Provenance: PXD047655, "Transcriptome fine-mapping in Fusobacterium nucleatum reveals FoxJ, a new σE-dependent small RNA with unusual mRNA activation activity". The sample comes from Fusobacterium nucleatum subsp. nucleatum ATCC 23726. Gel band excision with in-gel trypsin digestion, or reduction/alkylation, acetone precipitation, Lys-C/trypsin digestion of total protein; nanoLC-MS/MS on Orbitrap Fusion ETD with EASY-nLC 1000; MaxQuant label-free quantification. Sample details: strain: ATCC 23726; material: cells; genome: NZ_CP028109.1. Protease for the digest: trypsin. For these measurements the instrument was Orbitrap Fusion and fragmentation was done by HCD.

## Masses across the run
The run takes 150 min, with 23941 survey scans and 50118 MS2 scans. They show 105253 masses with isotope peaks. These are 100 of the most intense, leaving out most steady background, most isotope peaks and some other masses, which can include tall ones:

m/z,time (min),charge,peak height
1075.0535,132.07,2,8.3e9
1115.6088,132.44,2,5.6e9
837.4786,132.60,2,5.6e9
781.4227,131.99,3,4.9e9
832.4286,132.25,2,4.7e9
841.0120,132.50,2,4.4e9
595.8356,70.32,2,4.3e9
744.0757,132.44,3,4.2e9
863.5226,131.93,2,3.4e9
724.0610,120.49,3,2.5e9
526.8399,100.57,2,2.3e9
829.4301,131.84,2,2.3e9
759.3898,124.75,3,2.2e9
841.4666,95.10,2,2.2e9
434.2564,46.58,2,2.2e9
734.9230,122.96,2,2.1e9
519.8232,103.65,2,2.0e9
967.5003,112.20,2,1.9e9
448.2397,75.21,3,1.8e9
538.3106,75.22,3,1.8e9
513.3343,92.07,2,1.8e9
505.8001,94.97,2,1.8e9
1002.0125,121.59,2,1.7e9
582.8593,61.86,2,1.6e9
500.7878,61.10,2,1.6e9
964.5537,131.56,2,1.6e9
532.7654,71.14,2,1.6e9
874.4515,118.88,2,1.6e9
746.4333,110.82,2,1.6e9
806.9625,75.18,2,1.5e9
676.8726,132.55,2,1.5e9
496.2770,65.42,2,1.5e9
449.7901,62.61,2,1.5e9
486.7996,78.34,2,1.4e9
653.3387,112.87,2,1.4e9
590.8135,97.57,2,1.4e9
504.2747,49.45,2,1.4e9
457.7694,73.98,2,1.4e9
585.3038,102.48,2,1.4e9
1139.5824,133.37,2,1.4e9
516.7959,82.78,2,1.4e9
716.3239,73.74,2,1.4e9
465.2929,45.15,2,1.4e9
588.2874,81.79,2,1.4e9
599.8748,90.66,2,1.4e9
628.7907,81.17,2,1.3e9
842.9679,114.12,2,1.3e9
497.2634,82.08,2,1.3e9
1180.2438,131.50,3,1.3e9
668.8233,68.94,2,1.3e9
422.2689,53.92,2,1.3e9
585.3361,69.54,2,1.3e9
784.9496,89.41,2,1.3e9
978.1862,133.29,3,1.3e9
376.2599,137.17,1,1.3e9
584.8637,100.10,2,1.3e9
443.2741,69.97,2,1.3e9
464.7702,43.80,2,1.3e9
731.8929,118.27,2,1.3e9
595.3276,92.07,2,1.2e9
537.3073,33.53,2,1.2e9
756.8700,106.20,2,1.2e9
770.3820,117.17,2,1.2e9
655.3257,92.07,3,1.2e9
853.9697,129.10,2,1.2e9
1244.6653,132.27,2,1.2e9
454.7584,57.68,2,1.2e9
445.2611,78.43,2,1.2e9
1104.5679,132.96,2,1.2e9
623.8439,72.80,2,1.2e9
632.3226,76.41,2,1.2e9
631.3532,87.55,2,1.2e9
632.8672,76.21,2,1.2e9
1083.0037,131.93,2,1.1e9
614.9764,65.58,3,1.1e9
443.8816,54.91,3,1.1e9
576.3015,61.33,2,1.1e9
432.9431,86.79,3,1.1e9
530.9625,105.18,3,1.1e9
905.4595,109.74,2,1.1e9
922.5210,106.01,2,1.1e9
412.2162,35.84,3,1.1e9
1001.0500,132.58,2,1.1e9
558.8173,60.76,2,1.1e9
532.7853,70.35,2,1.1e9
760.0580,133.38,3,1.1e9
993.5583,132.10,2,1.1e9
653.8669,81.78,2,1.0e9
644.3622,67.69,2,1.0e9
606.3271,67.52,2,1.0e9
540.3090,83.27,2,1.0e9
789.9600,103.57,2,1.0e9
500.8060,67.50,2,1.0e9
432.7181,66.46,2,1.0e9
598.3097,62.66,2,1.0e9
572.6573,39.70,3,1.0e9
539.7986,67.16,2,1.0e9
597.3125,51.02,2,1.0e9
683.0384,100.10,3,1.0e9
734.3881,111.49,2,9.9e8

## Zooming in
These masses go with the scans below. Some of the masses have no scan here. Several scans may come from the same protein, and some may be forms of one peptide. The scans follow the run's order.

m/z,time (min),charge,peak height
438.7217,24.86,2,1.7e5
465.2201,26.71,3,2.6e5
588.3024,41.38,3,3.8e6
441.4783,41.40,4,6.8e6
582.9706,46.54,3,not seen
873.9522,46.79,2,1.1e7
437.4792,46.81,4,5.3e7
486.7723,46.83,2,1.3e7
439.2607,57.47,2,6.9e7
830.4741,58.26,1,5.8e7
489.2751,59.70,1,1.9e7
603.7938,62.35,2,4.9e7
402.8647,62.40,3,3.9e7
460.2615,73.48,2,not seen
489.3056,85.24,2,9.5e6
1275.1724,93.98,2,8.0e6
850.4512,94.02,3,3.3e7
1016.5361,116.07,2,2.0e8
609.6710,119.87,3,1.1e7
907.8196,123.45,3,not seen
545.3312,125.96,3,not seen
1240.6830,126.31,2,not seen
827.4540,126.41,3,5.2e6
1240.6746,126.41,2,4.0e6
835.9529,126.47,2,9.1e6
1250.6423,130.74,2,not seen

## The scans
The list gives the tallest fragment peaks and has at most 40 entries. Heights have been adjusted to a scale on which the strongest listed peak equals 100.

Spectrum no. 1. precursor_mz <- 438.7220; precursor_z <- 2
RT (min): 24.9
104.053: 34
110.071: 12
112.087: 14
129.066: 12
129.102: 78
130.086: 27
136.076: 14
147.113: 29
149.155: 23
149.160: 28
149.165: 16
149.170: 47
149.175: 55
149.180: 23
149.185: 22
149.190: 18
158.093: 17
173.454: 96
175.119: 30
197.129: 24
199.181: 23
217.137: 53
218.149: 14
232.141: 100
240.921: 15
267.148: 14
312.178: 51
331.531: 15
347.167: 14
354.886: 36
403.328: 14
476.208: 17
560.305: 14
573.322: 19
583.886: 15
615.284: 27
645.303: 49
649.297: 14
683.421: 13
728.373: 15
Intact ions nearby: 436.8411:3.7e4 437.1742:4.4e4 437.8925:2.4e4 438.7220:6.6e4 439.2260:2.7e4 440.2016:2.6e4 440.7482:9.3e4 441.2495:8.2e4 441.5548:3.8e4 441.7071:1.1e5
Candidate peptides:
- MLREDGR (prob. 0.40)
- MIREDGR (prob. 0.40)
I/L variants: identical fragment masses.
Peak annotations for the leading candidate: immonium M = 104.053 | immonium R-NH3 = 112.087 | y1-NH3+ = 158.093 | y1+ = 175.119 | a2+ = 217.137 | y2+ = 232.141 | y3+ = 347.167 | y4+ = 476.208 | y5-NH3+ = 615.284 | b5+ = 645.303 | y6-NH3+ = 728.373

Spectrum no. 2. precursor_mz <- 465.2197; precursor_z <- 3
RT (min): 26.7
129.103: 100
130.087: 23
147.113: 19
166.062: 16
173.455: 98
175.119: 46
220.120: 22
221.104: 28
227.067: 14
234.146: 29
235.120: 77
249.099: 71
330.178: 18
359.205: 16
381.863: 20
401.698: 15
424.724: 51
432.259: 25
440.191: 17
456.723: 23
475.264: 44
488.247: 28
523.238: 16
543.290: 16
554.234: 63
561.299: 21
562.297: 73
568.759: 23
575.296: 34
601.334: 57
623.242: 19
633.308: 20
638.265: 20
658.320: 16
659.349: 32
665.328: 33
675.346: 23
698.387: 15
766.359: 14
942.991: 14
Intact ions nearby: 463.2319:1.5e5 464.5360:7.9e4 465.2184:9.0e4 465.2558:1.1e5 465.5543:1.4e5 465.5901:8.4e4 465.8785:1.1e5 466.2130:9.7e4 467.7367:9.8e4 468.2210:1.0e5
Candidate peptides:
- EDGRNFNEERK (prob. 0.99)
Peak annotations: y1-H2O+ = 129.103 | y1-NH3+ = 130.087 | y1+ = 147.113 | b2-H2O+ = 227.067 | y3+ = 432.259 | b4-H2O+ = 440.191 | y4-H2O+ = 543.290 | b5-H2O+ = 554.234 | y4+ = 561.299 | y9++ = 575.296 | y5-NH3+ = 658.320 | y5+ = 675.346

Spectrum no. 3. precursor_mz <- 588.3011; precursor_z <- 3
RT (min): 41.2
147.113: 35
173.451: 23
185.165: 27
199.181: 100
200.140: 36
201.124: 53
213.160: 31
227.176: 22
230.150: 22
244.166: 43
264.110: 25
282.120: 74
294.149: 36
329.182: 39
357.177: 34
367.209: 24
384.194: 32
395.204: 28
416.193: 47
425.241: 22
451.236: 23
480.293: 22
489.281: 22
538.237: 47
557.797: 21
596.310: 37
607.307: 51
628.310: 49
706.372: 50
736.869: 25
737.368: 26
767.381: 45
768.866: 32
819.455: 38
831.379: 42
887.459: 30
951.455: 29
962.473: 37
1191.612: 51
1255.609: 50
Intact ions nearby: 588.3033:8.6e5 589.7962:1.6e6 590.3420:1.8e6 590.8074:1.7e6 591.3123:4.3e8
Candidate peptides:
- ILSGHPLVDHREDM(+15.99)K (prob. 0.90)
Peak annotations: y1+ = 147.113 | a2+ = 199.181 | b2+ = 227.176 | y2-CH4SO+ = 230.150 | int. SGH-H2O = 264.110 | int. SGH = 282.120 | y2+ = 294.149 | y6-CH4SO++ = 384.194 | int. LSGH = 395.204 | y6++ = 416.193 | int. PLVD = 425.241 | int. DHRE = 538.237 | y10-CH4SO++ = 596.310 | y10++ = 628.310 | y13-CH4SO++ = 736.869 | y13-CH4SO++ isotope = 737.368 | y6-CH4SO+ = 767.381 | y13++ = 768.866 | y6+ = 831.379 | y10-CH4SO+ = 1191.612 | y10+ = 1255.609

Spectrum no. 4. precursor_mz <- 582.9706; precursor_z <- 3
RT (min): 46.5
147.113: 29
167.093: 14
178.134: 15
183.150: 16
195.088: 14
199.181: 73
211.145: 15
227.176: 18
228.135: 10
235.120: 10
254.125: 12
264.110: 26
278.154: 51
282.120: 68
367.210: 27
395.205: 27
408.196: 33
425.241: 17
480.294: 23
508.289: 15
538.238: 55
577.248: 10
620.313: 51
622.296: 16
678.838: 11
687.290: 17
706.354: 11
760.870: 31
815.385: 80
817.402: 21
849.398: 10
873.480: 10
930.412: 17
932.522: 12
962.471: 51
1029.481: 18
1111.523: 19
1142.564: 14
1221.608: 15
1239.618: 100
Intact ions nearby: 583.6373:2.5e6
Relative to scan 3, this peptide measures about 15.99 Da lighter. Recurring here: that scan's b2+ and y1+. Moved by the same mass, divided by the ion's charge: that scan's y2+ to 278.154, y6+ to 815.385, y6++ to 408.196, y10+ to 1239.618, y10++ to 620.313.
Candidate peptides:
- ILSGHPLVDHREDMK (prob. 0.99)
Peak annotations: y1+ = 147.113 | int. GH-CO = 167.093 | int. PL-CO = 183.150 | int. GH = 195.088 | a2+ = 199.181 | int. PL = 211.145 | b2+ = 227.176 | int. HP = 235.120 | int. SGH-H2O = 264.110 | y2+ = 278.154 | int. SGH = 282.120 | int. LSGH = 395.205 | y6++ = 408.196 | int. PLVD = 425.241 | a5+ = 480.294 | b5+ = 508.289 | int. DHRE = 538.238 | y10++ = 620.313 | y13++ = 760.870 | y6+ = 815.385 | y7+ = 930.412 | b9+ = 932.522 | y8+ = 1029.481 | y9+ = 1142.564 | y10-H2O+ = 1221.608 | y10+ = 1239.618

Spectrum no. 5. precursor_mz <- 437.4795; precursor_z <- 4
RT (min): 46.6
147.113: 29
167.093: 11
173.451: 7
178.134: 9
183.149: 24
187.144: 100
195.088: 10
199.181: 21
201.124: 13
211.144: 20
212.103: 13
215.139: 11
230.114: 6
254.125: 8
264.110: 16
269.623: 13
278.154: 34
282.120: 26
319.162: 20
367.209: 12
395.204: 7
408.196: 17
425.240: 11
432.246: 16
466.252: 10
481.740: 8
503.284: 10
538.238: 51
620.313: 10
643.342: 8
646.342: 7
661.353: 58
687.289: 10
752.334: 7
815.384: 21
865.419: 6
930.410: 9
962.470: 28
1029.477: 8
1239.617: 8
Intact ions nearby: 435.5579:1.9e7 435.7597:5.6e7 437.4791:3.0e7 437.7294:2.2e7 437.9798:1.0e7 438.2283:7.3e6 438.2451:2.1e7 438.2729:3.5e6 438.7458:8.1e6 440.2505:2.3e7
The same neutral mass as scan 4, at another charge and at about the same time. Shared peaks include that scan's y1+, y2+, y6+, y6++, y7+, y8+, y10+ and y10++.
Candidate peptides:
- ILSGHPLVDHREDMK (prob. 0.90)
Peak annotations: y1+ = 147.113 | a2+ = 199.181 | int. SGH-H2O = 264.110 | y2+ = 278.154 | int. SGH = 282.120 | int. LSGH = 395.204 | y6++ = 408.196 | int. PLVD = 425.240 | int. DHRE = 538.238 | y10++ = 620.313 | y6+ = 815.384 | y7+ = 930.410 | y8+ = 1029.477 | y10+ = 1239.617
Probably co-isolated: TLGTALGDK, 2+, precursor 438.25. Ions: b2+ = 215.139 | y3+ = 319.162 | y4+ = 432.246 | y5+ = 503.284 | y7+ = 661.353

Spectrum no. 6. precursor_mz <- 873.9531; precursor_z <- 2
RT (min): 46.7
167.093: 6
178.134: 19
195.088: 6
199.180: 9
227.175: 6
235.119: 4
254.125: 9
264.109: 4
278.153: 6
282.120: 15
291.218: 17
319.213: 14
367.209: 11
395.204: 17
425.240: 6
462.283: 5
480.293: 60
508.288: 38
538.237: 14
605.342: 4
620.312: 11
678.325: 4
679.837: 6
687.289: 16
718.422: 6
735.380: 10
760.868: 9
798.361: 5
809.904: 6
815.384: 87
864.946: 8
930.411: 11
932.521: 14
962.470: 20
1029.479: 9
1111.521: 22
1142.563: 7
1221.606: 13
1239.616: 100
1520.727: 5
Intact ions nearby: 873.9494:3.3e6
The same neutral mass as scan 4, in a different charge state and at about the same time. The peaks in common include scan 4's y2+, y6+, y7+, y8+, y9+, y10+, y10++ and y13++.
Candidate peptides:
- ILSGHPLVDHREDMK (prob. 0.99)
Peak annotations: int. GH-CO = 167.093 | int. GH = 195.088 | a2+ = 199.180 | b2+ = 227.175 | int. HP = 235.119 | int. SGH-H2O = 264.109 | y2+ = 278.153 | int. SGH = 282.120 | int. LSGH = 395.204 | int. PLVD = 425.240 | a5+ = 480.293 | b5+ = 508.288 | int. DHRE = 538.237 | b6+ = 605.342 | y10++ = 620.312 | y5+ = 678.325 | y11-H2O++ = 679.837 | b7+ = 718.422 | b13++ = 735.380 | y13++ = 760.868 | y6-NH3+ = 798.361 | y6+ = 815.384 | precursor-H2O++ = 864.946 | y7+ = 930.411 | b9+ = 932.521 | y8+ = 1029.479 | y9+ = 1142.563 | y10-H2O+ = 1221.606 | y10+ = 1239.616 | y13+ = 1520.727

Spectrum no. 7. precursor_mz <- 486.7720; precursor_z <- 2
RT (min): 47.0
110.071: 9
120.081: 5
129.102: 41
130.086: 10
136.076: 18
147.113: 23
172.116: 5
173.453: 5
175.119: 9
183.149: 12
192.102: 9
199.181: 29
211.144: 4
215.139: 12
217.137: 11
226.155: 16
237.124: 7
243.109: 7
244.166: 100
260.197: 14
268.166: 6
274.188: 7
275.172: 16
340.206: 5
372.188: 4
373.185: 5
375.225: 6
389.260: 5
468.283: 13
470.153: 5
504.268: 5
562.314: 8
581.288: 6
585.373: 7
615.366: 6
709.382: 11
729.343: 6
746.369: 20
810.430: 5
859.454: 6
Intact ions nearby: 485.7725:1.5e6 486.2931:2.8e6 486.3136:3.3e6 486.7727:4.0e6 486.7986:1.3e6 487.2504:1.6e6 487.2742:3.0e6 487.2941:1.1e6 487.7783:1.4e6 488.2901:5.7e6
Candidate peptides:
- IINQEDLK (prob. 0.98)
Peak annotations: y1-H2O+ = 129.102 | y1-NH3+ = 130.086 | y1+ = 147.113 | a2+ = 199.181 | y2+ = 260.197 | y3+ = 375.225 | y4+ = 504.268 | y6-NH3+ = 729.343 | y6+ = 746.369 | y7+ = 859.454

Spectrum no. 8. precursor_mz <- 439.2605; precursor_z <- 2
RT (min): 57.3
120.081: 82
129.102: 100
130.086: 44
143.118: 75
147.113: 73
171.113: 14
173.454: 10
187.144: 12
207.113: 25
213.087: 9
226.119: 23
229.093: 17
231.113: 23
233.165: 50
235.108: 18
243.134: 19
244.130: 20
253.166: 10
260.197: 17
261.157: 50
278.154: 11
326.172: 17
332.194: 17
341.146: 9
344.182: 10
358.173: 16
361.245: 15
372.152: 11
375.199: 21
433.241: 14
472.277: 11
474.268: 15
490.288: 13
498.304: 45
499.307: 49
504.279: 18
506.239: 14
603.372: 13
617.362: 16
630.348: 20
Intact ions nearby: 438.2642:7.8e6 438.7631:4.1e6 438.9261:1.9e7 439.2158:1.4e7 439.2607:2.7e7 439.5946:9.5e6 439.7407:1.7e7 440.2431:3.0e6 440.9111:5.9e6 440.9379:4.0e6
Candidate peptides:
- IFLATANK (prob. 0.95)
Peak annotations: immonium F = 120.081 | y1-H2O+ = 129.102 | y1-NH3+ = 130.086 | y1+ = 147.113 | a2+ = 233.165 | y2-NH3+ = 244.130 | b2+ = 261.157 | y3+ = 332.194 | int. ATAN = 358.173 | y4+ = 433.241 | y5+ = 504.279 | b6+ = 617.362

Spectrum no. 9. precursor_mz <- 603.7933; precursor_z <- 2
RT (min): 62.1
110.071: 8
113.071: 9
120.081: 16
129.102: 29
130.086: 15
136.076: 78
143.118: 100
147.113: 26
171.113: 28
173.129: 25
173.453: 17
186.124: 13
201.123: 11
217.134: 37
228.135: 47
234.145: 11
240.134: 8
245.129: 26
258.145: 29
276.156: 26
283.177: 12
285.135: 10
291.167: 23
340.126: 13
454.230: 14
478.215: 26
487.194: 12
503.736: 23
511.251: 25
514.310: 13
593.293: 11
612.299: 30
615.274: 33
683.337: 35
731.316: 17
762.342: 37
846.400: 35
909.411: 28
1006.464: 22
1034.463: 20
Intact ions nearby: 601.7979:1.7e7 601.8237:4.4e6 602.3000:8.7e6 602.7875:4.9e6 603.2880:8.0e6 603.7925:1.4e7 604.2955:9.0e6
Candidate peptides:
- LSPFFHSDEK (prob. 0.99)
Peak annotations: immonium H = 110.071 | immonium F = 120.081 | y1-H2O+ = 129.102 | y1-NH3+ = 130.086 | y1+ = 147.113 | a2+ = 173.129 | b2+ = 201.123 | y2-H2O+ = 258.145 | y2+ = 276.156 | int. HSD = 340.126 | y4+ = 478.215 | int. FHSD = 487.194 | y8++ = 503.736 | y5+ = 615.274 | int. PFFHSD = 731.316 | y6+ = 762.342 | y7+ = 909.411 | y8+ = 1006.464

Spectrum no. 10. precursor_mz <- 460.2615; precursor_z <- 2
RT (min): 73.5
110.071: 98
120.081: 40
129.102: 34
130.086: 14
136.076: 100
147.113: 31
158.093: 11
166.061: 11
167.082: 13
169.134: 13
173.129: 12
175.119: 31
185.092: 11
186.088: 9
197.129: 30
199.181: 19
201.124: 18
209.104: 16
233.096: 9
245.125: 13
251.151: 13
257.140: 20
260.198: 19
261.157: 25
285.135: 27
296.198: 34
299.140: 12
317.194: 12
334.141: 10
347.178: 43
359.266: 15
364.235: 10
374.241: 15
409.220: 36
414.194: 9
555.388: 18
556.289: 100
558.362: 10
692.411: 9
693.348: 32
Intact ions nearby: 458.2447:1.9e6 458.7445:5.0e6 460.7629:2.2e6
Candidate peptides:
- LLHFFSR (prob. 0.99)
Peak annotations: immonium H = 110.071 | immonium F = 120.081 | y1-NH3+ = 158.093 | y1+ = 175.119 | a2+ = 199.181 | y2-NH3+ = 245.125 | int. LH = 251.151 | int. HF-CO = 257.140 | int. HF = 285.135 | y5++ = 347.178 | b3+ = 364.235 | y3+ = 409.220 | y4+ = 556.289 | y5+ = 693.348

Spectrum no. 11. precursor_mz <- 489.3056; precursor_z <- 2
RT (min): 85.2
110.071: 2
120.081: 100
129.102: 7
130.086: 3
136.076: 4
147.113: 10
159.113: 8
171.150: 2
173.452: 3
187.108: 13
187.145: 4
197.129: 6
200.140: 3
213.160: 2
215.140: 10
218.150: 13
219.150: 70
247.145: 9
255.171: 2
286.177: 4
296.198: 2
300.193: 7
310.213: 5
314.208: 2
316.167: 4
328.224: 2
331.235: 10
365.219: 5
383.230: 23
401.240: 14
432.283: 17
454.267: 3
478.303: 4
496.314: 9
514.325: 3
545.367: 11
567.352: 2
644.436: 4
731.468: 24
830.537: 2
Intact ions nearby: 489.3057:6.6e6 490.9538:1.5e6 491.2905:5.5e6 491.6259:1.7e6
Candidate peptides:
- FVSVITLAK (prob. 0.99)
Peak annotations: immonium F = 120.081 | y1-H2O+ = 129.102 | y1-NH3+ = 130.086 | y1+ = 147.113 | int. VS-CO = 159.113 | int. VS = 187.108 | int. IT-CO = 187.145 | int. IT-H2O = 197.129 | y2-H2O+ = 200.140 | int. VI = 213.160 | int. IT = 215.140 | y2+ = 218.150 | a2+ = 219.150 | b2+ = 247.145 | int. VSV = 286.177 | int. SVI = 300.193 | int. ITL-H2O = 310.213 | y3-NH3+ = 314.208 | b3-H2O+ = 316.167 | int. ITL = 328.224 | y3+ = 331.235 | int. SVIT = 401.240 | y4+ = 432.283 | y5+ = 545.367 | y6+ = 644.436 | y7+ = 731.468 | y8+ = 830.537

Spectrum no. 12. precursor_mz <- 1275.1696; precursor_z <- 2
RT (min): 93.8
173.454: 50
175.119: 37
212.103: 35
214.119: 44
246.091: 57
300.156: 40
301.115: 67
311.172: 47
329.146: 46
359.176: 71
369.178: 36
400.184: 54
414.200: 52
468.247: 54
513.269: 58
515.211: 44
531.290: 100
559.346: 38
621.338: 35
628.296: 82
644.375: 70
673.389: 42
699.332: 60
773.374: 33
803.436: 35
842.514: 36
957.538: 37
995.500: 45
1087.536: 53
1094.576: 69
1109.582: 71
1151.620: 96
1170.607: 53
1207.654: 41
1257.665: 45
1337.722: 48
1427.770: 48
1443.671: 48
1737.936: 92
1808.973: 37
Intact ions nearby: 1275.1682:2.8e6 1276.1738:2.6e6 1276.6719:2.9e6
Candidate peptides:
- IGENVDIAPNVYIGHDVVIGNNVK (prob. 0.99)
Peak annotations: b3+ = 300.156 | int. GEN = 301.115 | int. PNV = 311.172 | int. NVD = 329.146 | int. GENV = 400.184 | b4+ = 414.200 | b5+ = 513.269 | y5+ = 531.290 | b6+ = 628.296 | y6+ = 644.375 | y8+ = 842.514 | y9+ = 957.538 | y11+ = 1151.620 | y13+ = 1427.770 | y16+ = 1737.936 | y17+ = 1808.973

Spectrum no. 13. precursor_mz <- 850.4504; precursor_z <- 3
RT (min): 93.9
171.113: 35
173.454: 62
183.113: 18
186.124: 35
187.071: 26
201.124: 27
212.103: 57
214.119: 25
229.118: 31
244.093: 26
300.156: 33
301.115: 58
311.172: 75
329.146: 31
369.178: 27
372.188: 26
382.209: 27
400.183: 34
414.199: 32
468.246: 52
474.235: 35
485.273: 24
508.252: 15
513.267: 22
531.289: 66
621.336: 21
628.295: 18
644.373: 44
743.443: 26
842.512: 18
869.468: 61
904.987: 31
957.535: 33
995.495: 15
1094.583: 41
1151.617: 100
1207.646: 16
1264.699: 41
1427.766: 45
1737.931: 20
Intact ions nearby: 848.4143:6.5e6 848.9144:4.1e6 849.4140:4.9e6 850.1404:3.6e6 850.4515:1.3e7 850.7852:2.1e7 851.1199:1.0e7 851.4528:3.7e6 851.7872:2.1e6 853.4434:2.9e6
The same neutral mass as scan 12, at another charge and at about the same time. Recurring here: scan 12's b6+, y5+, y6+, y8+, y9+, y11+, y13+ and y16+.
Candidate peptides:
- IGENVDIAPNVYIGHDVVIGNNVK (prob. 0.99)
Peak annotations: b2+ = 171.113 | int. NV-CO = 186.124 | int. GE = 187.071 | int. DI-CO = 201.124 | int. PN = 212.103 | int. NV = 214.119 | int. DI = 229.118 | int. EN = 244.093 | b3+ = 300.156 | int. GEN = 301.115 | int. PNV = 311.172 | int. NVD = 329.146 | int. APNV = 382.209 | int. GENV = 400.183 | b4+ = 414.199 | int. PNVY = 474.235 | a5+ = 485.273 | b5+ = 513.267 | y5+ = 531.289 | b6+ = 628.295 | y6+ = 644.373 | y7+ = 743.443 | y8+ = 842.512 | y16++ = 869.468 | y17++ = 904.987 | y9+ = 957.535 | y11+ = 1151.617 | y12+ = 1264.699 | y13+ = 1427.766 | y16+ = 1737.931

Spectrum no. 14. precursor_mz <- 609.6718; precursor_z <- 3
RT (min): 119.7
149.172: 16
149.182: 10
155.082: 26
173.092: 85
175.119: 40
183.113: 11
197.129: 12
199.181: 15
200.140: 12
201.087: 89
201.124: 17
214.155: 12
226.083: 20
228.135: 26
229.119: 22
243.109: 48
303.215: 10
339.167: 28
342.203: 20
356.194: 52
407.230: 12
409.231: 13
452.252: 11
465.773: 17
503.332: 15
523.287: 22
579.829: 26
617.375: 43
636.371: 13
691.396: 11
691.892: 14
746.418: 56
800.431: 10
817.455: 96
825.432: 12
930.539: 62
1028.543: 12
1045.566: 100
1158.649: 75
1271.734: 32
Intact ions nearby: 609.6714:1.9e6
Candidate peptides:
- AELNQLLDLAENSIKR (prob. 0.95)
Peak annotations: a2+ = 173.092 | y1+ = 175.119 | int. SI-H2O = 183.113 | y3-NH3++ = 200.140 | b2+ = 201.087 | int. SI = 201.124 | int. LN = 228.135 | int. LD = 229.119 | int. NQ = 243.109 | y2+ = 303.215 | int. LLD = 342.203 | int. LNQ = 356.194 | y7++ = 409.231 | y8++ = 465.773 | y4+ = 503.332 | y9++ = 523.287 | y10++ = 579.829 | y5+ = 617.375 | y11++ = 636.371 | y12-H2O++ = 691.396 | y12-NH3++ = 691.892 | y6+ = 746.418 | y7-NH3+ = 800.431 | y7+ = 817.455 | y8+ = 930.539 | y9-NH3+ = 1028.543 | y9+ = 1045.566 | y10+ = 1158.649 | y11+ = 1271.734

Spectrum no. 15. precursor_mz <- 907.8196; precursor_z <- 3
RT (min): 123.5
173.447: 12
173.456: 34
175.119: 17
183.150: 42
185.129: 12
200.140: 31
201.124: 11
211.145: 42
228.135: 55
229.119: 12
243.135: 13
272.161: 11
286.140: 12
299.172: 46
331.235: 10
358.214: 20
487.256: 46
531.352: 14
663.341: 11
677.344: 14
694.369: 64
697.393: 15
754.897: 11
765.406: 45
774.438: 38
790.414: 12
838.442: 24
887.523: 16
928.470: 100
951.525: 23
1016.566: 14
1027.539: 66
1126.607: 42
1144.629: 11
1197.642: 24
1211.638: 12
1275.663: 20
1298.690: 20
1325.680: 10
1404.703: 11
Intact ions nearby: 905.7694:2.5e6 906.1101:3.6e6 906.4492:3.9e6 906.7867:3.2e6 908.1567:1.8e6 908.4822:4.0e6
Candidate peptides:
- PLFEPLKDNGVNVTAVVYAPAFGFR (prob. 0.90)
Peak annotations: y1+ = 175.119 | a2+ = 183.150 | int. VT = 201.124 | b2+ = 211.145 | int. VTA = 272.161 | b3+ = 358.214 | b4+ = 487.256 | y6-NH3+ = 677.344 | y6+ = 694.369 | b6+ = 697.393 | y7+ = 765.406 | y8+ = 928.470 | y9+ = 1027.539 | y10+ = 1126.607 | y11+ = 1197.642 | y12+ = 1298.690

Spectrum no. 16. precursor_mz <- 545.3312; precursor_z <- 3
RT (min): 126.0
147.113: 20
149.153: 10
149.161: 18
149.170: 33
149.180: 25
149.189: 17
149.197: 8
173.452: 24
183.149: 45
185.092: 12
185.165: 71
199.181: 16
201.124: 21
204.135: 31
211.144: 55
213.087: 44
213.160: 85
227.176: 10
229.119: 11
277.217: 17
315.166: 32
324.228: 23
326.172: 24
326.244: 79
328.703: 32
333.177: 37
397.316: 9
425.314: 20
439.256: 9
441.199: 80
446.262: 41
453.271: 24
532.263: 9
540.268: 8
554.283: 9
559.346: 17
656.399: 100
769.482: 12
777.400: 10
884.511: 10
Candidate peptides:
- VIIVPDIDLPLIEGK (prob. 0.99)
Peak annotations: y1+ = 147.113 | int. LP-CO = 183.149 | int. PD-CO = 185.092 | a2+ = 185.165 | int. II-CO = 199.181 | int. DI-CO = 201.124 | y2+ = 204.135 | int. LP = 211.144 | int. PD = 213.087 | b2+ = 213.160 | int. II = 227.176 | int. DI = 229.119 | y3-H2O+ = 315.166 | int. LPL = 324.228 | int. PDI = 326.172 | b3+ = 326.244 | y6++ = 328.703 | y3+ = 333.177 | a4+ = 397.316 | b4+ = 425.314 | int. IDLP = 439.256 | int. PDID = 441.199 | y4+ = 446.262 | int. PLIE = 453.271 | int. PDIDL = 554.283 | y5+ = 559.346 | y6+ = 656.399 | y7+ = 769.482 | y8+ = 884.511

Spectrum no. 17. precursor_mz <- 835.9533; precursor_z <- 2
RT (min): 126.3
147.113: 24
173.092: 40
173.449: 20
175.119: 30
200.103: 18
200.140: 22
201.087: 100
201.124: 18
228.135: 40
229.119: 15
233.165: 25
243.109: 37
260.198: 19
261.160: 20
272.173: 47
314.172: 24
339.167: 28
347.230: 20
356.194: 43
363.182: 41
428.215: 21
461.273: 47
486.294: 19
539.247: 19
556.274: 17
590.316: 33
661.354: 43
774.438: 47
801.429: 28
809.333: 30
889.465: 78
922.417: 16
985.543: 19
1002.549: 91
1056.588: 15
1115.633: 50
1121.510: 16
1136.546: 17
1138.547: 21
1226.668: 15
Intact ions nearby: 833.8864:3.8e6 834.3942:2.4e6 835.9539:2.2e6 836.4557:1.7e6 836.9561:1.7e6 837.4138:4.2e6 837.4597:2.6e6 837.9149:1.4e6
Compared with scan 14, the neutral mass is about 156.10 Da lighter. Shared peaks include scan 14's b2+. Shifted by that mass: scan 14's y2+ to 147.113 (y1+ here), y4+ to 347.230 (y3+ here), y5+ to 461.273 (y4+ here), y6+ to 590.316 (y5+ here), y7+ to 661.354 (y6+ here).
Candidate peptides:
- AELNQLLDLAENSIK (prob. 0.99)
Peak annotations: y1+ = 147.113 | a2+ = 173.092 | int. LN-CO = 200.140 | b2+ = 201.087 | int. SI = 201.124 | int. LN = 228.135 | int. LD = 229.119 | int. NQ = 243.109 | y2+ = 260.198 | b3+ = 314.172 | y3+ = 347.230 | int. LNQ = 356.194 | b4+ = 428.215 | y4+ = 461.273 | b5-NH3+ = 539.247 | b5+ = 556.274 | y5+ = 590.316 | y6+ = 661.354 | y7+ = 774.438 | y8+ = 889.465 | y9+ = 1002.549 | y10+ = 1115.633 | y11-NH3+ = 1226.668

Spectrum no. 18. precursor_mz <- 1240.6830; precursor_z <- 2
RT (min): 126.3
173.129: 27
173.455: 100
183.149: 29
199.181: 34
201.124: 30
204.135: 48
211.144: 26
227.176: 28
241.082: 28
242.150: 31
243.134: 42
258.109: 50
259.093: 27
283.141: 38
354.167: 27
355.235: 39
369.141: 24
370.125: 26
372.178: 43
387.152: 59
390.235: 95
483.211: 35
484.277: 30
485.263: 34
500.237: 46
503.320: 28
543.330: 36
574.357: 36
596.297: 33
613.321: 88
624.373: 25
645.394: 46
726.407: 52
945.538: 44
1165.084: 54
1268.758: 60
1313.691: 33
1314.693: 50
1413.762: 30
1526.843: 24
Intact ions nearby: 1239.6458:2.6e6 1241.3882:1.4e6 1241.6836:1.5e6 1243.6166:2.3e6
Candidate peptides:
- LLQEEILEEDPLISNVAAISVGK (prob. 0.98)
Peak annotations: int. IS-CO = 173.129 | int. PL-CO = 183.149 | a2+ = 199.181 | int. IS = 201.124 | y2+ = 204.135 | int. PL = 211.144 | b2+ = 227.176 | int. EE-H2O = 241.082 | int. LQ = 242.150 | int. EI = 243.134 | int. QE = 258.109 | int. EE = 259.093 | int. EEI-H2O = 354.167 | b3+ = 355.235 | int. QEE-H2O = 369.141 | int. EEI = 372.178 | int. QEE = 387.152 | y4+ = 390.235 | b4+ = 484.277 | int. EEIL = 485.263 | int. LQEE = 500.237 | y5+ = 503.320 | y6+ = 574.357 | b5-NH3+ = 596.297 | b5+ = 613.321 | int. PLISNV = 624.373 | y7+ = 645.394 | b6+ = 726.407 | y10+ = 945.538 | y13+ = 1268.758

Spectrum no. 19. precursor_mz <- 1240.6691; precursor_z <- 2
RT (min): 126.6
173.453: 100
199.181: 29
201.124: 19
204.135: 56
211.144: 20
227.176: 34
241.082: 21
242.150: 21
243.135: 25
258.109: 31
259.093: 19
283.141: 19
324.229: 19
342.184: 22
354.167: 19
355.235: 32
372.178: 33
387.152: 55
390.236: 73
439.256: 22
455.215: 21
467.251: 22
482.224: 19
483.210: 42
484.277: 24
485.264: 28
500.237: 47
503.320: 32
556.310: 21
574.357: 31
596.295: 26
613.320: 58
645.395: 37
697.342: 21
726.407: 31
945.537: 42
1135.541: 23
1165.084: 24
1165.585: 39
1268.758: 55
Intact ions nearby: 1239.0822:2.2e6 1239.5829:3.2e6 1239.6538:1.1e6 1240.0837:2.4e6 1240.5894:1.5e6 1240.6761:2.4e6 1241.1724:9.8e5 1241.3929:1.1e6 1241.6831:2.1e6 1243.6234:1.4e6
The same precursor as scan 18 and at about the same time. Recurring here: scan 18's b6+, y2+, y4+, y5+, y6+, y7+, y10+ and y13+.
Candidate peptides:
- LLQEEILEEDPLISNVAAISVGK (prob. 0.90)
Peak annotations: a2+ = 199.181 | int. IS = 201.124 | y2+ = 204.135 | int. PL = 211.144 | b2+ = 227.176 | int. EE-H2O = 241.082 | int. LQ = 242.150 | int. EI = 243.135 | int. QE = 258.109 | int. EE = 259.093 | int. PLI = 324.229 | int. EEI-H2O = 354.167 | b3+ = 355.235 | int. EEI = 372.178 | int. QEE = 387.152 | y4+ = 390.236 | int. DPLI = 439.256 | int. EDPL = 455.215 | b4-NH3+ = 467.251 | b4+ = 484.277 | int. EEIL = 485.264 | int. LQEE = 500.237 | y5+ = 503.320 | y6+ = 574.357 | b5-NH3+ = 596.295 | b5+ = 613.320 | y7+ = 645.395 | b6+ = 726.407 | y10+ = 945.537 | y13+ = 1268.758

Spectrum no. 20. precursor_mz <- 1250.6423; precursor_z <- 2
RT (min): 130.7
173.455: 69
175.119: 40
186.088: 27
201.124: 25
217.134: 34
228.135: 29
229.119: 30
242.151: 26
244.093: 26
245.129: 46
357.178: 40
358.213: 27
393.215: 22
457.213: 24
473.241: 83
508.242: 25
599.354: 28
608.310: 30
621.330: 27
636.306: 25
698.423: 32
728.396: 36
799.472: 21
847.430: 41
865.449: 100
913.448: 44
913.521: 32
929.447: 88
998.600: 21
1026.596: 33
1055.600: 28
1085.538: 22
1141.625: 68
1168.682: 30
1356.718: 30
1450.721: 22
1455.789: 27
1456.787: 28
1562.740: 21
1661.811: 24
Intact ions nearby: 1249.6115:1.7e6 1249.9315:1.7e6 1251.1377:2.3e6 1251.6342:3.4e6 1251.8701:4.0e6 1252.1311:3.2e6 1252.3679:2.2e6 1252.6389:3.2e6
Candidate peptides:
- IDQIGTVIVEDEVEIGANTTIDR (prob. 0.35)
Peak annotations: y1+ = 175.119 | a2+ = 201.124 | b2+ = 229.119 | b3+ = 357.178 | y8+ = 847.430

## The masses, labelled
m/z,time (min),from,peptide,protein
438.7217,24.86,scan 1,MLREDGR (only a guess),"rph, if the peptide is right"
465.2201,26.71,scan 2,EDGRNFNEERK,rph
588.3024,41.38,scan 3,ILSGHPLVDHREDM(+15.99)K,lpxD
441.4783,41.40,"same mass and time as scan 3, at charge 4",ILSGHPLVDHREDM(+15.99)K,lpxD
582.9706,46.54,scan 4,ILSGHPLVDHREDMK,lpxD
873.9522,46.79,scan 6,ILSGHPLVDHREDMK,lpxD
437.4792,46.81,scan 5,ILSGHPLVDHREDMK,lpxD
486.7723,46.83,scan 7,IINQEDLK,rph
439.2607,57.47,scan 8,IFLATANK,rph
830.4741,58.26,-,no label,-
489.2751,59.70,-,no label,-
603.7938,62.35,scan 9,LSPFFHSDEK,lpxD
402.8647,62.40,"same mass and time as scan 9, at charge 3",LSPFFHSDEK,lpxD
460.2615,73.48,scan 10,LLHFFSR,lpxD
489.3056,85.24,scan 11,FVSVITLAK,rph
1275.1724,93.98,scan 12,IGENVDIAPNVYIGHDVVIGNNVK,lpxD
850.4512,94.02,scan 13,IGENVDIAPNVYIGHDVVIGNNVK,lpxD
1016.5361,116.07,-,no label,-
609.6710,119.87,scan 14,AELNQLLDLAENSIKR,rph
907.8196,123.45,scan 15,PLFEPLKDNGVNVTAVVYAPAFGFR,-
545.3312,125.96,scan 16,VIIVPDIDLPLIEGK,lpxD
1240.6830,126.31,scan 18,LLQEEILEEDPLISNVAAISVGK,rph
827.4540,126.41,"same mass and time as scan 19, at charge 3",LLQEEILEEDPLISNVAAISVGK,rph
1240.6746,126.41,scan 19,LLQEEILEEDPLISNVAAISVGK,rph
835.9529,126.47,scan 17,AELNQLLDLAENSIK,rph
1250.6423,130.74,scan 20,IDQIGTVIVEDEVEIGANTTIDR (only a guess),"lpxD, if the peptide is right"

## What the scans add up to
- Scans 2, 7, 8, 11, 14, 17, 18 and 19: 7 peptides of Multifunctional fusion protein (rph, D5RCS6). These scans cover residues 4-14, 145-167, 213-228, 236-251 and 357-365 of its 434 residues. Scan 1 may belong here too.
- Scans 3, 4, 5, 6, 9, 10, 12, 13 and 16: 5 peptides of UDP-3-O-acylglucosamine N-acyltransferase (lpxD, Q8R6D9). These scans cover residues 27-36, 57-71, 87-93, 108-131 and 296-310 of its 332 residues. Scan 20 may belong here too.